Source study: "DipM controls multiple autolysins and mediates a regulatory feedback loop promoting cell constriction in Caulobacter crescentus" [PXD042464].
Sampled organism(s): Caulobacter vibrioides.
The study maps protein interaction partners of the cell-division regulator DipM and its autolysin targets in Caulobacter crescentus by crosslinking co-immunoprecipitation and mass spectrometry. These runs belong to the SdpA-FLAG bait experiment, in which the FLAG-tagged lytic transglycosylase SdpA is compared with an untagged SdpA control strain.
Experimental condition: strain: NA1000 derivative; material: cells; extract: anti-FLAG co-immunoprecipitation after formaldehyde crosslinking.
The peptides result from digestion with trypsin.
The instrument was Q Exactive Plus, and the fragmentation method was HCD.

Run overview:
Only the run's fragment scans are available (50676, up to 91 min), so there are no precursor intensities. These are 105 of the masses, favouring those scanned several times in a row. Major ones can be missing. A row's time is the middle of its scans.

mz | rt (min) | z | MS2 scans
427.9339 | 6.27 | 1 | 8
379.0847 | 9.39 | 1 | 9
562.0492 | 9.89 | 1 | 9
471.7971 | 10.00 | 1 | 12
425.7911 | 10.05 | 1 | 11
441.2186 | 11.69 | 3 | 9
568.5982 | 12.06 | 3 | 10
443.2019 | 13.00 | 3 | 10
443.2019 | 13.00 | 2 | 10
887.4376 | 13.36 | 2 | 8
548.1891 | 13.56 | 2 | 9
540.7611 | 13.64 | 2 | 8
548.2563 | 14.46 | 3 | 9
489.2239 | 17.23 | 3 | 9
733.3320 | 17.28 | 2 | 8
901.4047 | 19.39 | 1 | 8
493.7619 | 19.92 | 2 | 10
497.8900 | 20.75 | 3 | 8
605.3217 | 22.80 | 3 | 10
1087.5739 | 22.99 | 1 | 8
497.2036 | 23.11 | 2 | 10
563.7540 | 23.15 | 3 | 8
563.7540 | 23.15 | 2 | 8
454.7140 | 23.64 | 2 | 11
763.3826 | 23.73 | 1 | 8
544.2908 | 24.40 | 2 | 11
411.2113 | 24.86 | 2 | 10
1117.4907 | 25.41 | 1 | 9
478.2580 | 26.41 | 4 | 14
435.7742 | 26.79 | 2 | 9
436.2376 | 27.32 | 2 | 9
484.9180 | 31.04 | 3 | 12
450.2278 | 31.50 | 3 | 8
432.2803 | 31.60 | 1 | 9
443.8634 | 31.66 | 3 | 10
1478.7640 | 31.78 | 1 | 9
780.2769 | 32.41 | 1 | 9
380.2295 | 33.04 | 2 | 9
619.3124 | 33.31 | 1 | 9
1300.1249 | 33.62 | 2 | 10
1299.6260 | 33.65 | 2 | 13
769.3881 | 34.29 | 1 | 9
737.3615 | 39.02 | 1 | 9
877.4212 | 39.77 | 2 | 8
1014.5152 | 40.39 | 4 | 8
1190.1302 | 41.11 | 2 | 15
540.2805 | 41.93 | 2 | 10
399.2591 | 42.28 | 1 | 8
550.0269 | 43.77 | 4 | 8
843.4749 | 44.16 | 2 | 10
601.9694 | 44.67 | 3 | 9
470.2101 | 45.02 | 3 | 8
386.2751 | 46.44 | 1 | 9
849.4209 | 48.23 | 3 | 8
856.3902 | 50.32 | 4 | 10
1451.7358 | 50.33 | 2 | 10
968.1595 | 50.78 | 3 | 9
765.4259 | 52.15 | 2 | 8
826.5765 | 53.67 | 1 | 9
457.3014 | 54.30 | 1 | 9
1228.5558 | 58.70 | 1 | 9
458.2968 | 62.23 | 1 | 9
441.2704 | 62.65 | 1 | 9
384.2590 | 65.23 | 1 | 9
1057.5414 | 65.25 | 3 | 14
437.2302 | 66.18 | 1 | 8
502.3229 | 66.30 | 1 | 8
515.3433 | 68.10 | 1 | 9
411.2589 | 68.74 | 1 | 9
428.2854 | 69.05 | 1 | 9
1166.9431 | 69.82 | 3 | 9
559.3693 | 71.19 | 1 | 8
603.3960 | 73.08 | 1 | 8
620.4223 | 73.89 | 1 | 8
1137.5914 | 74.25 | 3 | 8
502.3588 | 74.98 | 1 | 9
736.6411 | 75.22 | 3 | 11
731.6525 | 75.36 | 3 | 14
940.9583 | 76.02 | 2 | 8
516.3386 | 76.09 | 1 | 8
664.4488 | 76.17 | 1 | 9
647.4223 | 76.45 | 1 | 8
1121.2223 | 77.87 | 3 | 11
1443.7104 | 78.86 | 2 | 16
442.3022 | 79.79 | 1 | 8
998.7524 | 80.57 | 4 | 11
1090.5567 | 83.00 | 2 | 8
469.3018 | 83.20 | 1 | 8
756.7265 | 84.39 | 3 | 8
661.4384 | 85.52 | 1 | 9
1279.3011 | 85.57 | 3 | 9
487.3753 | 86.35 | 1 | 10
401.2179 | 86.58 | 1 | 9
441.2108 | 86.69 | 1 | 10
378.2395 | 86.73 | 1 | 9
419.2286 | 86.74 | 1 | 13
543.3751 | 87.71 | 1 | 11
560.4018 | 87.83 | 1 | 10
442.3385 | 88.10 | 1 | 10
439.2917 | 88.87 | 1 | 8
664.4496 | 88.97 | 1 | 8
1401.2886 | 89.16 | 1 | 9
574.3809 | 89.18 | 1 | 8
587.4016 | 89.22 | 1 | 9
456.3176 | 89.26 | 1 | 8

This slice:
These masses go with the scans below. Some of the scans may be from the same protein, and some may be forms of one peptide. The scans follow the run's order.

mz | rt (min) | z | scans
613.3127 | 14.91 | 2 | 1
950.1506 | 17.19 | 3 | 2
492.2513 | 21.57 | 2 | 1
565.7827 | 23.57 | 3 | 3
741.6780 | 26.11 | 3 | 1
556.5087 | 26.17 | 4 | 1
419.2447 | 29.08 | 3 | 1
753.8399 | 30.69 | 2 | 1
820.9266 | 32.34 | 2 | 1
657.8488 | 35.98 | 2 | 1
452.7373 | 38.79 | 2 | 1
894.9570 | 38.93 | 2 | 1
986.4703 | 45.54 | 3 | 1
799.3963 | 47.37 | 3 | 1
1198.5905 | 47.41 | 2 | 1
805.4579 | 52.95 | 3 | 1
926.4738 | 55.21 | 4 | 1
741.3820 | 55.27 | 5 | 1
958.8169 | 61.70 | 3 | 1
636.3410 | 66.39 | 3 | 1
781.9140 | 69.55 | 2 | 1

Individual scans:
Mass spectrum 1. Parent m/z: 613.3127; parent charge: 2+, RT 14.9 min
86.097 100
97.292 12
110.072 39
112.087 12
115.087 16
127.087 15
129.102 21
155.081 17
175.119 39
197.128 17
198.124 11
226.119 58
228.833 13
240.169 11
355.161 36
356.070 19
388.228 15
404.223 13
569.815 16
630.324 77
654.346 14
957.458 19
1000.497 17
Candidate: PQELQPESAAR
Conf.: 99%
Alternatives: none in contention
Source protein: Beta-barrel assembly machine (BAM) protein BamF (bamF, A0A0H3C6G4)
Peak identities: {"86.097": "imm(L/I)", "630.324": "y6", "226.119": "b2", "175.119": "y1", "355.161": "b3", "1000.497": "y9", "404.223": "y4", "112.087": "imm(R-NH3)", "198.124": "a2"}

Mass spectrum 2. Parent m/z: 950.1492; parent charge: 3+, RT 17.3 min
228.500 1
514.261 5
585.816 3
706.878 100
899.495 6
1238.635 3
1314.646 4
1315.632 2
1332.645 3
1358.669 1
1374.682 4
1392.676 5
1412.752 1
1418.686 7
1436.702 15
Candidate: AALSRIADGSHPHVKM[Oxidation]GSGDHVIFSSR
Conf.: 60%
Alternatives: none in contention
Source protein: Metal-dependent hydrolase (CCNA_02012, A0A0H3C8R5), if the peptide is right
Peak identities: {"706.878": "b14^2+", "1436.702": "y13", "1418.686": "y13-H2O", "1412.752": "b14"}

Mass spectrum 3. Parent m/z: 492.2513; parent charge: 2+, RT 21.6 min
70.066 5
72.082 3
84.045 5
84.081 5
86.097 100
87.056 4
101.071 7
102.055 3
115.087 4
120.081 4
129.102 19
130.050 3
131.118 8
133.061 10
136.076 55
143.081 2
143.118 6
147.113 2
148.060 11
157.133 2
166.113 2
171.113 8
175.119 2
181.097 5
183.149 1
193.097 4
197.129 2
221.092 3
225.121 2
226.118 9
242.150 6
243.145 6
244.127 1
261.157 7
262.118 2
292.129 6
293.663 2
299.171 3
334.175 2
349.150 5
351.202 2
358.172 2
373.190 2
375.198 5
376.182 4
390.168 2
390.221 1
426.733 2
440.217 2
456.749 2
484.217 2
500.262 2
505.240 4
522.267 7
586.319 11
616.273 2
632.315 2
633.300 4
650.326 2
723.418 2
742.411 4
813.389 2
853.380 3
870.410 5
Candidate: LGYQFNKN
Conf.: 99%
Alternatives: none in contention
Source protein: Outer membrane protein (CCNA_03609, A0A0H3CCM9)
Peak identities: {"86.097": "imm(L/I)", "136.076": "imm(Y)", "133.061": "y1", "171.113": "b2", "522.267": "y4", "261.157": "y2", "101.071": "imm(Q)", "243.145": "y2-H2O", "292.129": "YQ internal", "143.118": "a2", "84.081": "imm(K-NH3)", "870.410": "y7", "84.045": "imm(Q-NH3)", "349.150": "GYQ internal", "375.198": "y3", "120.081": "imm(F)", "87.056": "imm(N)", "633.300": "y5-NH3", "193.097": "GY-CO internal", "505.240": "y4-NH3", "221.092": "GY internal", "853.380": "y7-NH3", "650.326": "y5", "334.175": "b3", "262.118": "FN internal", "358.172": "y3-NH3", "813.389": "y6", "244.127": "y2-NH3"}

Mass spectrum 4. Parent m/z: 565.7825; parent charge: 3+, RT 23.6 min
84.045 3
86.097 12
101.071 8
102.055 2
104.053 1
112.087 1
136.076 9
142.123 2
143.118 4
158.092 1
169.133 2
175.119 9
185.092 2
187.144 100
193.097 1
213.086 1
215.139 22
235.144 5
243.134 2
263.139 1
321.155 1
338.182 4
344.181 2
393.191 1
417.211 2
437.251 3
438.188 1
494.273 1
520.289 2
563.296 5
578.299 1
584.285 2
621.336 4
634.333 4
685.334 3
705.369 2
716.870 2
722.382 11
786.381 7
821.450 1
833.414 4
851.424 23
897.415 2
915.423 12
Candidate: unidentified
Part of the spectrum fits: TLETTM[Oxidation]VYR (2+, m/z 565.28): y1 175.119, b2 215.139, y2 338.182, b3 344.181, y3 437.251, y4 584.285, y5 685.334, y6 786.381, y7 915.423

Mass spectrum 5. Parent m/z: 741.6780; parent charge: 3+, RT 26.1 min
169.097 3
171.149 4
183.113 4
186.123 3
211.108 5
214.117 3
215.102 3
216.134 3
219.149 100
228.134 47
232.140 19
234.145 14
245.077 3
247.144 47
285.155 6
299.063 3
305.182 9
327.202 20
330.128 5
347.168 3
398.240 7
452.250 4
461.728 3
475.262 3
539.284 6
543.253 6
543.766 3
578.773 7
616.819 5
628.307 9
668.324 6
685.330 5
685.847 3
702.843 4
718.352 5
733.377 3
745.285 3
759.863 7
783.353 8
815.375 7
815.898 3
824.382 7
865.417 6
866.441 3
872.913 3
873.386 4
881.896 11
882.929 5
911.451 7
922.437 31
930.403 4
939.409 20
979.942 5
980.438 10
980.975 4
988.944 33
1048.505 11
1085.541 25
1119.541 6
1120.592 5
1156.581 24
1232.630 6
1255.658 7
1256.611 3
Candidate: FVVDDENGDLAHKDESFASK
Conf.: 99%
Alternatives: none in contention
Source protein: Beta-barrel assembly machine (BAM) protein BamF (bamF, A0A0H3C6G4)
Peak identities: {"219.149": "a2", "247.144": "b2", "988.944": "y18^2+", "939.409": "y17^2+", "234.145": "y2", "881.896": "y16^2+", "1048.505": "y9", "980.438": "y18-NH3^2+", "305.182": "y3", "783.353": "y7", "824.382": "y15^2+", "911.451": "y8", "759.863": "y14^2+", "815.375": "y15-H2O^2+", "1119.541": "y10", "668.324": "y6", "539.284": "y5", "1232.630": "y11", "979.942": "y18-H2O^2+", "330.128": "VDD internal", "616.819": "y11^2+", "930.403": "y17-H2O^2+", "702.843": "y13^2+", "873.386": "y16-NH3^2+", "452.250": "y4", "216.134": "y2-H2O", "215.102": "VD internal", "245.077": "DE internal"}

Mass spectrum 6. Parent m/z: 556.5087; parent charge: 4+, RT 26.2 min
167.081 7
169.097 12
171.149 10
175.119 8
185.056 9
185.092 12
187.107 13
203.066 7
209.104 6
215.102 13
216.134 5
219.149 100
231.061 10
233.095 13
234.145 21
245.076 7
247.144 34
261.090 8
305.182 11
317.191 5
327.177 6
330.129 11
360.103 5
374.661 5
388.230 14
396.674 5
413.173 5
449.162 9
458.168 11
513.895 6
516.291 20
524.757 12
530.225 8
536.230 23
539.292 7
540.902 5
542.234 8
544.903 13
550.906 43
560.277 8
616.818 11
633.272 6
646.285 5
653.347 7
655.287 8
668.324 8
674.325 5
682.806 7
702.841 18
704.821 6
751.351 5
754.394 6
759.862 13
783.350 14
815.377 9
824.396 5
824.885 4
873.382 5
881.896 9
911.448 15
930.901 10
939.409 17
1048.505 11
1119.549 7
The same neutral mass as scan 5, at another charge and at about the same time. Shared peaks include scan 5's y8, y9, y10, y11^2+, y13^2+, y14^2+, y16^2+ and y17^2+.
Candidate: FVVDDENGDLAHKDESFASK
Conf.: 99%
Alternatives: none in contention
Source protein: Beta-barrel assembly machine (BAM) protein BamF (bamF, A0A0H3C6G4)
Peak identities: {"219.149": "a2", "247.144": "b2", "234.145": "y2", "702.841": "y13^2+", "939.409": "y17^2+", "911.448": "y8", "783.350": "y7", "187.107": "VD-CO internal", "215.102": "VD internal", "759.862": "y14^2+", "524.757": "y9^2+", "616.818": "y11^2+", "1048.505": "y9", "330.129": "VDD internal", "305.182": "y3", "930.901": "y17-NH3^2+", "231.061": "DD internal", "815.377": "y15-H2O^2+", "881.896": "y16^2+", "560.277": "y10^2+", "668.324": "y6", "1119.549": "y10", "245.076": "DE internal", "203.066": "DD-CO internal", "209.104": "AH internal", "360.103": "DDE internal", "751.351": "y14-NH3^2+", "873.382": "y16-NH3^2+", "674.325": "y12^2+", "216.134": "y2-H2O"}

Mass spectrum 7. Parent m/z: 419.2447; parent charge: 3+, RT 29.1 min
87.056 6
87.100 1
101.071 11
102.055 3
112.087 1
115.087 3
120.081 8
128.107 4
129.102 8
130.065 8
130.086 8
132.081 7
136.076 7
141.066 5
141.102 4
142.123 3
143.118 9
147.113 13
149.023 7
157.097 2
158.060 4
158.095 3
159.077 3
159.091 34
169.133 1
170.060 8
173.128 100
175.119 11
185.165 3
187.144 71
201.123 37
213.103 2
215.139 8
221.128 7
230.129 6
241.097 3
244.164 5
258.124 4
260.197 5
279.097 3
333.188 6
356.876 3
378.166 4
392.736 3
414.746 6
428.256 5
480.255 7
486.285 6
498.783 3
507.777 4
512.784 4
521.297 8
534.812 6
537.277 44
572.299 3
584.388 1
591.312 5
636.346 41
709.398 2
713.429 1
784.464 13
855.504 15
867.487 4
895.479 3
Candidate: TLWAAERPAIK
Conf.: 99%
Alternatives: none in contention
Source protein: Cytochrome c family protein (CCNA_00593, A0A0H3C5U3)
Peak identities: {"187.144": "a2", "159.091": "imm(W)", "855.504": "y8", "784.464": "y7", "147.113": "y1", "215.139": "b2", "130.086": "y1-NH3", "521.297": "y9^2+", "129.102": "y1-H2O", "428.256": "y8^2+", "260.197": "y2", "512.784": "y9-NH3^2+", "392.736": "y7^2+", "102.055": "imm(E)", "713.429": "y6", "584.388": "y5", "112.087": "imm(R-NH3)"}
Probably co-isolated: SLVGFGTR (2+, m/z 418.74): y1 175.119, b2 201.123, y3 333.188, y4 480.255, y5 537.277, y6 636.346

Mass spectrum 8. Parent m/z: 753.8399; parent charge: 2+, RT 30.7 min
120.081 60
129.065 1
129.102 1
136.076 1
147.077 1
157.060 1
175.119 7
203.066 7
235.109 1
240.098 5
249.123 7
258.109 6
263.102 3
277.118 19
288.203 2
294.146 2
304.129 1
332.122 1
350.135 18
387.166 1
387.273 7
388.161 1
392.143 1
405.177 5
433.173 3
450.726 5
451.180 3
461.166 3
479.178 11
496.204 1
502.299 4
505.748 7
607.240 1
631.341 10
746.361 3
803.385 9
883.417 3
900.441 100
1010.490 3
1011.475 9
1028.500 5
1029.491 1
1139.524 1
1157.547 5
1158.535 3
Candidate: SDFEQPGDEDVLR
Conf.: 99%
Alternatives: none in contention
Source protein: DUF1476 domain-containing protein (CCNA_02575, A0A0H3CAW0)
Peak identities: {"900.441": "y8", "120.081": "imm(F)", "277.118": "FE internal", "350.135": "b3", "479.178": "b4", "631.341": "y5", "803.385": "y7", "1011.475": "y9-NH3", "387.273": "y3", "249.123": "FE-CO internal", "203.066": "b2", "175.119": "y1", "505.748": "y9-H2O^2+", "258.109": "EQ internal", "405.177": "FEQ internal", "450.726": "y8^2+", "1028.500": "y9", "1157.547": "y10", "240.098": "EQ-H2O internal", "502.299": "y4", "461.166": "b4-H2O", "451.180": "a4", "1010.490": "y9-H2O", "883.417": "y8-NH3", "263.102": "DF internal", "746.361": "y6", "288.203": "y2", "392.143": "DFE internal", "387.166": "FEQ-H2O internal", "235.109": "DF-CO internal", "332.122": "b3-H2O", "607.240": "b5", "1139.524": "y10-H2O"}

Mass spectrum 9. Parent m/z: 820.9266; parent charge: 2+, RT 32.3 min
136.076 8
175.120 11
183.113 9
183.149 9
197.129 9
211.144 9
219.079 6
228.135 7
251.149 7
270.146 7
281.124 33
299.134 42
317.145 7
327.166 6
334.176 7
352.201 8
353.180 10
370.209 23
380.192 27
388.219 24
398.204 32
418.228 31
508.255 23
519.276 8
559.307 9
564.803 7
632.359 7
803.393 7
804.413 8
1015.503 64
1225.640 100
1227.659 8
Candidate: AGSTVPLPNGDITPSSK
Conf.: 99%
Alternatives: none in contention
Source protein: Cytochrome c family protein (CCNA_00593, A0A0H3C5U3)
Peak identities: {"1225.640": "y12", "1015.503": "y10", "299.134": "b4-H2O", "398.204": "b5-H2O", "418.228": "y4", "508.255": "y10^2+", "211.144": "PL internal", "183.149": "PL-CO internal", "197.129": "VP internal", "804.413": "y8", "519.276": "y5", "632.359": "y6", "317.145": "b4", "564.803": "y11^2+"}

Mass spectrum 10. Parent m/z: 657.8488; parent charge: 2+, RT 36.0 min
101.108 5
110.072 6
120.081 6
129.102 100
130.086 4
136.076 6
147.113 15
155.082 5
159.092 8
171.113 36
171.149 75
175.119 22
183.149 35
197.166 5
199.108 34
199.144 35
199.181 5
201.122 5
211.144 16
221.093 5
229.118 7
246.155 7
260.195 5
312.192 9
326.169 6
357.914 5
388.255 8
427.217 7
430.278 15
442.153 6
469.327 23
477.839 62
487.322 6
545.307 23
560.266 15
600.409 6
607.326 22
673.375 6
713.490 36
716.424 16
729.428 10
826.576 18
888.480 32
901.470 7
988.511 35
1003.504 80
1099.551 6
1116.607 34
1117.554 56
Candidate: TPIDGDTVEVLR
Conf.: 99%
Alternatives: none in contention
Source protein: DUF1697 domain-containing protein (CCNA_02193, A0A0H3C982)
Peak identities: {"1003.504": "y9", "171.113": "a2", "199.108": "b2", "888.480": "y8", "607.326": "y11^2+", "175.119": "y1", "716.424": "y6", "312.192": "b3", "427.217": "b4", "1099.551": "y10-NH3", "326.169": "PID internal"}
Probably co-isolated: VVESGDALDAIAR (2+, m/z 658.35): b2 199.144, y2 246.155, y4 430.278, y5 545.307, y7 729.428, y9 901.470, y10 988.511, y11 1117.554

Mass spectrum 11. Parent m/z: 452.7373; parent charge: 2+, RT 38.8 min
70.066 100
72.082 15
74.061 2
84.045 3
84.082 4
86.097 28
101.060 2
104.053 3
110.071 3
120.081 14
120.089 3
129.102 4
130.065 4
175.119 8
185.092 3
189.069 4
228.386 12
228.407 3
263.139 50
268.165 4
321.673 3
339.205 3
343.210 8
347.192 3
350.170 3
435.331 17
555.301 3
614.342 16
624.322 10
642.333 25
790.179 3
Candidate: VYSHKDR
Conf.: 90%
Alternatives: none in contention
Source protein: MerR-family transcriptional regulator (CCNA_00079, A0A0H3C4F7)
Peak identities: {"263.139": "b2", "642.333": "y5", "72.082": "imm(V)", "624.322": "y5-H2O", "175.119": "y1", "84.082": "imm(K-NH3)", "555.301": "y4", "110.071": "imm(H)", "321.673": "y5^2+", "350.170": "b3"}

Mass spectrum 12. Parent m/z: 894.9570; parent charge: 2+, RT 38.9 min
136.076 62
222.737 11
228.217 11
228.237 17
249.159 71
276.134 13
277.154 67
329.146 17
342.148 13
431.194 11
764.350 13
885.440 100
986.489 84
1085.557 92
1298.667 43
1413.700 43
Candidate: LYVDGGVVTPENGEALR
Conf.: 90%
Alternatives: none in contention
Source protein: Metal-dependent hydrolase (CCNA_02012, A0A0H3C8R5)
Peak identities: {"885.440": "y8", "1085.557": "y10", "986.489": "y9", "249.159": "a2", "277.154": "b2", "136.076": "imm(Y)", "1298.667": "y13", "1413.700": "y14", "329.146": "VDGG internal"}

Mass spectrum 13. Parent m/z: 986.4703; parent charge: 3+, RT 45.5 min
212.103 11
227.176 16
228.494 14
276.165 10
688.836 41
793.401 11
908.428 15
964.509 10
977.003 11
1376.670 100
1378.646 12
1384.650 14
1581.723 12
Candidate: IISGEDKMC[Carbamidomethyl]FAVTEPNSGLDTSSLETR
Conf.: 60%
Alternatives: none in contention
Source protein: Acyl-CoA dehydrogenase (CCNA_02413, A0A0H3CC12), if the peptide is right
Peak identities: {"1376.670": "y13", "688.836": "y13^2+", "227.176": "b2", "908.428": "y8", "1581.723": "b14", "212.103": "PN internal", "793.401": "y7", "276.165": "y2"}

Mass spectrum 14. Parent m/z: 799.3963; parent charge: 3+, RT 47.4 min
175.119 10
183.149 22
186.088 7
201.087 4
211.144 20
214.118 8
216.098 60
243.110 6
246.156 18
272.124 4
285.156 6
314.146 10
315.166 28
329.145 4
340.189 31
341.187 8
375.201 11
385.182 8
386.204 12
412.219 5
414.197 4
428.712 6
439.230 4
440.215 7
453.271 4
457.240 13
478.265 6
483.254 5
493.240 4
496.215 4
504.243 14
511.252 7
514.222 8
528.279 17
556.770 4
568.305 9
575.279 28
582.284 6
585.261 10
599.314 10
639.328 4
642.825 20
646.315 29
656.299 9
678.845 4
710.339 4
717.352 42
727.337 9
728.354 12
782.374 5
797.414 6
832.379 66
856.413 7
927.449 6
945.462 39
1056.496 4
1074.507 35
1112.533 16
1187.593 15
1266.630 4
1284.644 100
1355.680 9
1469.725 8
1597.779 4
Candidate: TNVAAAAEAGANAPLEIDAAAEEAR
Conf.: 99%
Alternatives: none in contention
Source protein: Beta-barrel assembly machine (BAM) protein BamF (bamF, A0A0H3C6G4)
Peak identities: {"1284.644": "y12", "832.379": "y8", "216.098": "b2", "717.352": "y7", "945.462": "y9", "1074.507": "y10", "340.189": "PLE internal", "646.315": "y6", "575.279": "y5", "315.166": "b3", "183.149": "PL-CO internal", "211.144": "PL internal", "642.825": "y12^2+", "246.156": "y2", "528.279": "b6", "1112.533": "b13", "1187.593": "y11", "504.243": "y4", "457.240": "b5", "728.354": "b8", "386.204": "b4", "375.201": "y3", "314.146": "AGAN internal", "599.314": "b7", "175.119": "y1", "1355.680": "y13", "1469.725": "y14", "214.118": "NV internal", "186.088": "AN internal", "856.413": "b10", "440.215": "b5-NH3", "511.252": "b6-NH3", "582.284": "b7-NH3", "927.449": "b11", "285.156": "NVA internal", "243.110": "GAN internal", "782.374": "b9-NH3", "272.124": "AAE internal", "453.271": "PLEI internal", "1597.779": "y16", "201.087": "AE internal", "1266.630": "y12-H2O", "329.145": "AEAG internal", "439.230": "b5-H2O", "1056.496": "y10-H2O"}

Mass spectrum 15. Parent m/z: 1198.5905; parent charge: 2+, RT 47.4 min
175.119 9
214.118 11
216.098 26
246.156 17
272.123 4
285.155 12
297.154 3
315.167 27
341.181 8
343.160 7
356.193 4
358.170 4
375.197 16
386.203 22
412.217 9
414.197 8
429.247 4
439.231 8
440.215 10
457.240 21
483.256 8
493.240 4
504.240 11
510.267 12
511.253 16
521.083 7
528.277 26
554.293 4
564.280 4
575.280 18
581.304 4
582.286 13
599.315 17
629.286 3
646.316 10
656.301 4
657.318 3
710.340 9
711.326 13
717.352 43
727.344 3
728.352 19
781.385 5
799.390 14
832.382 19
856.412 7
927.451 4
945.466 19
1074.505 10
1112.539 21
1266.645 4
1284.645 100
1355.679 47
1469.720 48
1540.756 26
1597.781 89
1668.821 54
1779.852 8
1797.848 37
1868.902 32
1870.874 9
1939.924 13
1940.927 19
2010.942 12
The same neutral mass as scan 14, in a different charge state and at about the same time. Recurring here: scan 14's y7, y8, y9, y10, y12, y13, y14 and y16.
Candidate: TNVAAAAEAGANAPLEIDAAAEEAR
Conf.: 99%
Alternatives: none in contention
Source protein: Beta-barrel assembly machine (BAM) protein BamF (bamF, A0A0H3C6G4)
Peak identities: {"1284.645": "y12", "1597.781": "y16", "1668.821": "y17", "1469.720": "y14", "1355.679": "y13", "717.352": "y7", "1797.848": "y18", "1868.902": "y19", "315.167": "b3", "216.098": "b2", "528.277": "b6", "1540.756": "y15", "386.203": "b4", "1112.539": "b13", "457.240": "b5", "1940.927": "y20 isotope", "728.352": "b8", "945.466": "y9", "832.382": "y8", "575.280": "y5", "599.315": "b7", "246.156": "y2", "375.197": "y3", "511.253": "b6-NH3", "799.390": "b9", "711.326": "b8-NH3", "582.286": "b7-NH3", "1939.924": "y20", "510.267": "b6-H2O", "285.155": "NVA internal", "504.240": "y4", "214.118": "NV internal", "646.316": "y6", "1074.505": "y10", "440.215": "b5-NH3", "710.340": "b8-H2O", "175.119": "y1", "1779.852": "y18-H2O", "439.231": "b5-H2O", "856.412": "b10", "343.160": "AAAE internal", "781.385": "b9-H2O", "927.451": "b11", "1266.645": "y12-H2O", "581.304": "b7-H2O", "429.247": "a5", "358.170": "y3-NH3", "272.123": "AAE internal", "356.193": "NVAA internal", "297.154": "b3-H2O", "629.286": "y6-NH3"}

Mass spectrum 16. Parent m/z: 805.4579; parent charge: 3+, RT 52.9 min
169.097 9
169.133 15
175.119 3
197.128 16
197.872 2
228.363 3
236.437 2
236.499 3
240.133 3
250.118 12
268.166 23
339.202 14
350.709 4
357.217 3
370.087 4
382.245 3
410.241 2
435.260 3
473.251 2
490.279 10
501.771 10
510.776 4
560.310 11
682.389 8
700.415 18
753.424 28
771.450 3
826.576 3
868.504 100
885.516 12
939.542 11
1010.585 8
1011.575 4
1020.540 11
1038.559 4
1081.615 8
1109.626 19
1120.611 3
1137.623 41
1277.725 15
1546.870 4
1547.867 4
Candidate: RVTPVEAPTSVPVAAAPAPLPAFR
Conf.: 99%
Alternatives: none in contention
Source protein: Cell cycle regulatory protein GcrA (gcrA, A0A0H3C9J4)
Peak identities: {"868.504": "y8", "1137.623": "b11", "753.424": "b7", "268.166": "PVA internal", "1109.626": "a11", "700.415": "y6", "197.128": "PV internal", "169.133": "PV-CO internal", "1277.725": "y13", "339.202": "PVAA internal", "939.542": "y9", "1020.540": "b10-H2O", "560.310": "b11-H2O^2+", "490.279": "y4", "169.097": "AP internal", "1081.615": "y11", "682.389": "b6", "1010.585": "y10", "1547.867": "y16-NH3", "510.776": "b10-H2O^2+", "350.709": "y6^2+", "1546.870": "b16", "1038.559": "b10", "1011.575": "b21^2+", "175.119": "y1", "771.450": "y7", "240.133": "AAP internal", "1120.611": "b23^2+", "473.251": "y4-NH3", "410.241": "PVAAA internal"}

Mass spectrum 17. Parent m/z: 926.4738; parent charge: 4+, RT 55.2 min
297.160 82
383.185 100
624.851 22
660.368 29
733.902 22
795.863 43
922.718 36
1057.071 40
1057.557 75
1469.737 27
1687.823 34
Candidate: RRPQGANVLQGAAFYGLIAEPQPVMASDGDFDRR
Conf.: 60%
Alternatives: none in contention
Source protein: EF-hand domain protein (CCNA_01238, A0A0H3C8Y9), if the peptide is right
Peak identities: {"383.185": "y6^2+", "297.160": "y4^2+", "795.863": "y14^2+", "1057.071": "b20^2+", "660.368": "b13^2+", "1469.737": "b28^2+", "733.902": "b14^2+", "624.851": "b12^2+"}

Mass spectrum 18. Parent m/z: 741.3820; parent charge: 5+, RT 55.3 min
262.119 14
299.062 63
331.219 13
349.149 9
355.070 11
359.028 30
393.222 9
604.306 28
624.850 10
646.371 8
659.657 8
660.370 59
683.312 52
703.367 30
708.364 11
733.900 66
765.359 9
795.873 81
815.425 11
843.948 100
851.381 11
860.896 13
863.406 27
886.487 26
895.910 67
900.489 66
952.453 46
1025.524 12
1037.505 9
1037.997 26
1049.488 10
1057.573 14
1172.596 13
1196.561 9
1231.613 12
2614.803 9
Candidate: RRPQGANVLQGAAFYGLIAEPQPVMASDGDFDRR
Conf.: 90%
Alternatives: none in contention
Source protein: EF-hand domain protein (CCNA_01238, A0A0H3C8Y9)
Peak identities: {"843.948": "b16^2+", "795.873": "y14^2+", "895.910": "y16^2+", "733.900": "b14^2+", "900.489": "b17^2+", "660.370": "b13^2+", "683.312": "y12^2+", "952.453": "y17^2+", "331.219": "y2", "815.425": "b15^2+", "851.381": "y15-H2O^2+", "624.850": "b12^2+", "1037.505": "y19^2+", "765.359": "y6", "393.222": "b11^3+"}

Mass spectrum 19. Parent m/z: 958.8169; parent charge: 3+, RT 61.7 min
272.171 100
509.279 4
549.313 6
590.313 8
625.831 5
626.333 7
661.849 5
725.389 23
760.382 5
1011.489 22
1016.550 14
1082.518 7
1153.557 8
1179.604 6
Candidate: AVAVHAPADLAYAASEALAAGNDPAGLDPR
Conf.: 90%
Alternatives: none in contention
Source protein: Phosphatidylglycerophosphate synthase (CCNA_01217, A0A0H3C8X4)
Peak identities: {"272.171": "y2", "725.389": "y7", "1011.489": "y10", "1016.550": "b11", "1153.557": "y12", "590.313": "b12^2+", "1082.518": "y11", "626.333": "b13^2+ isotope", "549.313": "b6", "1179.604": "b12", "760.382": "b16-H2O^2+", "625.831": "b13^2+"}

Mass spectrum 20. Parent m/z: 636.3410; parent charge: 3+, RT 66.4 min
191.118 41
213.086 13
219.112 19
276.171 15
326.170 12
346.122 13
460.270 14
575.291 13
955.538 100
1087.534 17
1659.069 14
Candidate: FADETLFKPLGIDVWR
Conf.: 90%
Alternatives: none in contention
Source protein: Beta-lactamase family protein (CCNA_00912, A0A0H3C844)
Peak identities: {"955.538": "y8", "191.118": "a2", "219.112": "b2", "276.171": "FK internal", "460.270": "y3", "346.122": "DET internal", "575.291": "y4"}

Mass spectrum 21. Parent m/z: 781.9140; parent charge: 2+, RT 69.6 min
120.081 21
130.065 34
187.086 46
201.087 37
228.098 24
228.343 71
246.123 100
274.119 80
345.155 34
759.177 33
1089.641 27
Candidate: SWAELEAANLLAFK
Conf.: 60%
Alternatives: none in contention
Source protein: Acyl-CoA dehydrogenase (CCNA_02413, A0A0H3CC12), if the peptide is right
Peak identities: {"246.123": "a2", "274.119": "b2", "201.087": "AE internal", "345.155": "b3", "1089.641": "y10", "120.081": "imm(F)"}

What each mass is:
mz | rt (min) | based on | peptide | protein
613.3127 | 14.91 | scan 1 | PQELQPESAAR | bamF
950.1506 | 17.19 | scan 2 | AALSRIADGSHPHVKM[Oxidation]GSGDHVIFSSR (uncertain) | Metal-dependent hydrolase (A0A0H3C8R5), if the peptide is right
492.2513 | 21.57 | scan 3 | LGYQFNKN | Outer membrane protein (A0A0H3CCM9)
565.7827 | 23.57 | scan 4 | no label | -
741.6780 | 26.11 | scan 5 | FVVDDENGDLAHKDESFASK | bamF
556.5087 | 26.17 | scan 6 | FVVDDENGDLAHKDESFASK | bamF
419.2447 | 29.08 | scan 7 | TLWAAERPAIK | Cytochrome c family protein (A0A0H3C5U3)
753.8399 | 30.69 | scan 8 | SDFEQPGDEDVLR | DUF1476 domain-containing protein (A0A0H3CAW0)
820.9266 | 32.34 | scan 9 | AGSTVPLPNGDITPSSK | Cytochrome c family protein (A0A0H3C5U3)
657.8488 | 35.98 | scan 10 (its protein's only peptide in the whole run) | TPIDGDTVEVLR | DUF1697 domain-containing protein (A0A0H3C982) (rests on one peptide)
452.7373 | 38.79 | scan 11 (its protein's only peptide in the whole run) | VYSHKDR | MerR-family transcriptional regulator (A0A0H3C4F7) (rests on one peptide)
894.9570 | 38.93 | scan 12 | LYVDGGVVTPENGEALR | Metal-dependent hydrolase (A0A0H3C8R5)
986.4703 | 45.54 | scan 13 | IISGEDKMC[Carbamidomethyl]FAVTEPNSGLDTSSLETR (uncertain) | Acyl-CoA dehydrogenase (A0A0H3CC12), if the peptide is right
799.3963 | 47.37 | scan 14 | TNVAAAAEAGANAPLEIDAAAEEAR | bamF
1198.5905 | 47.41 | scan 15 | TNVAAAAEAGANAPLEIDAAAEEAR | bamF
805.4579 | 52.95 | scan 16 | RVTPVEAPTSVPVAAAPAPLPAFR | gcrA
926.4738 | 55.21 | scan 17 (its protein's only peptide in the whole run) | RRPQGANVLQGAAFYGLIAEPQPVMASDGDFDRR (uncertain) | EF-hand domain protein (A0A0H3C8Y9), if the peptide is right (rests on one peptide)
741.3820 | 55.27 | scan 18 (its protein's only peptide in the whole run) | RRPQGANVLQGAAFYGLIAEPQPVMASDGDFDRR | EF-hand domain protein (A0A0H3C8Y9) (rests on one peptide)
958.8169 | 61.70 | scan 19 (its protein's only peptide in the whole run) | AVAVHAPADLAYAASEALAAGNDPAGLDPR | Phosphatidylglycerophosphate synthase (A0A0H3C8X4) (rests on one peptide)
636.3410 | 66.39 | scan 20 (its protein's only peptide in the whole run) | FADETLFKPLGIDVWR | Beta-lactamase family protein (A0A0H3C844) (rests on one peptide)
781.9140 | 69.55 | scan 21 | SWAELEAANLLAFK (uncertain) | Acyl-CoA dehydrogenase (A0A0H3CC12), if the peptide is right

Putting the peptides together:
- Scans 1, 5, 6, 14 and 15: 3 peptides of Beta-barrel assembly machine (BAM) protein BamF (bamF, A0A0H3C6G4). These scans cover residues 66-76, 110-129 and 140-164 of its 189 residues.
- Scans 7 and 9: 2 peptides of Cytochrome c family protein (CCNA_00593, A0A0H3C5U3). These scans cover residues 136-146 and 438-454 of its 527 residues.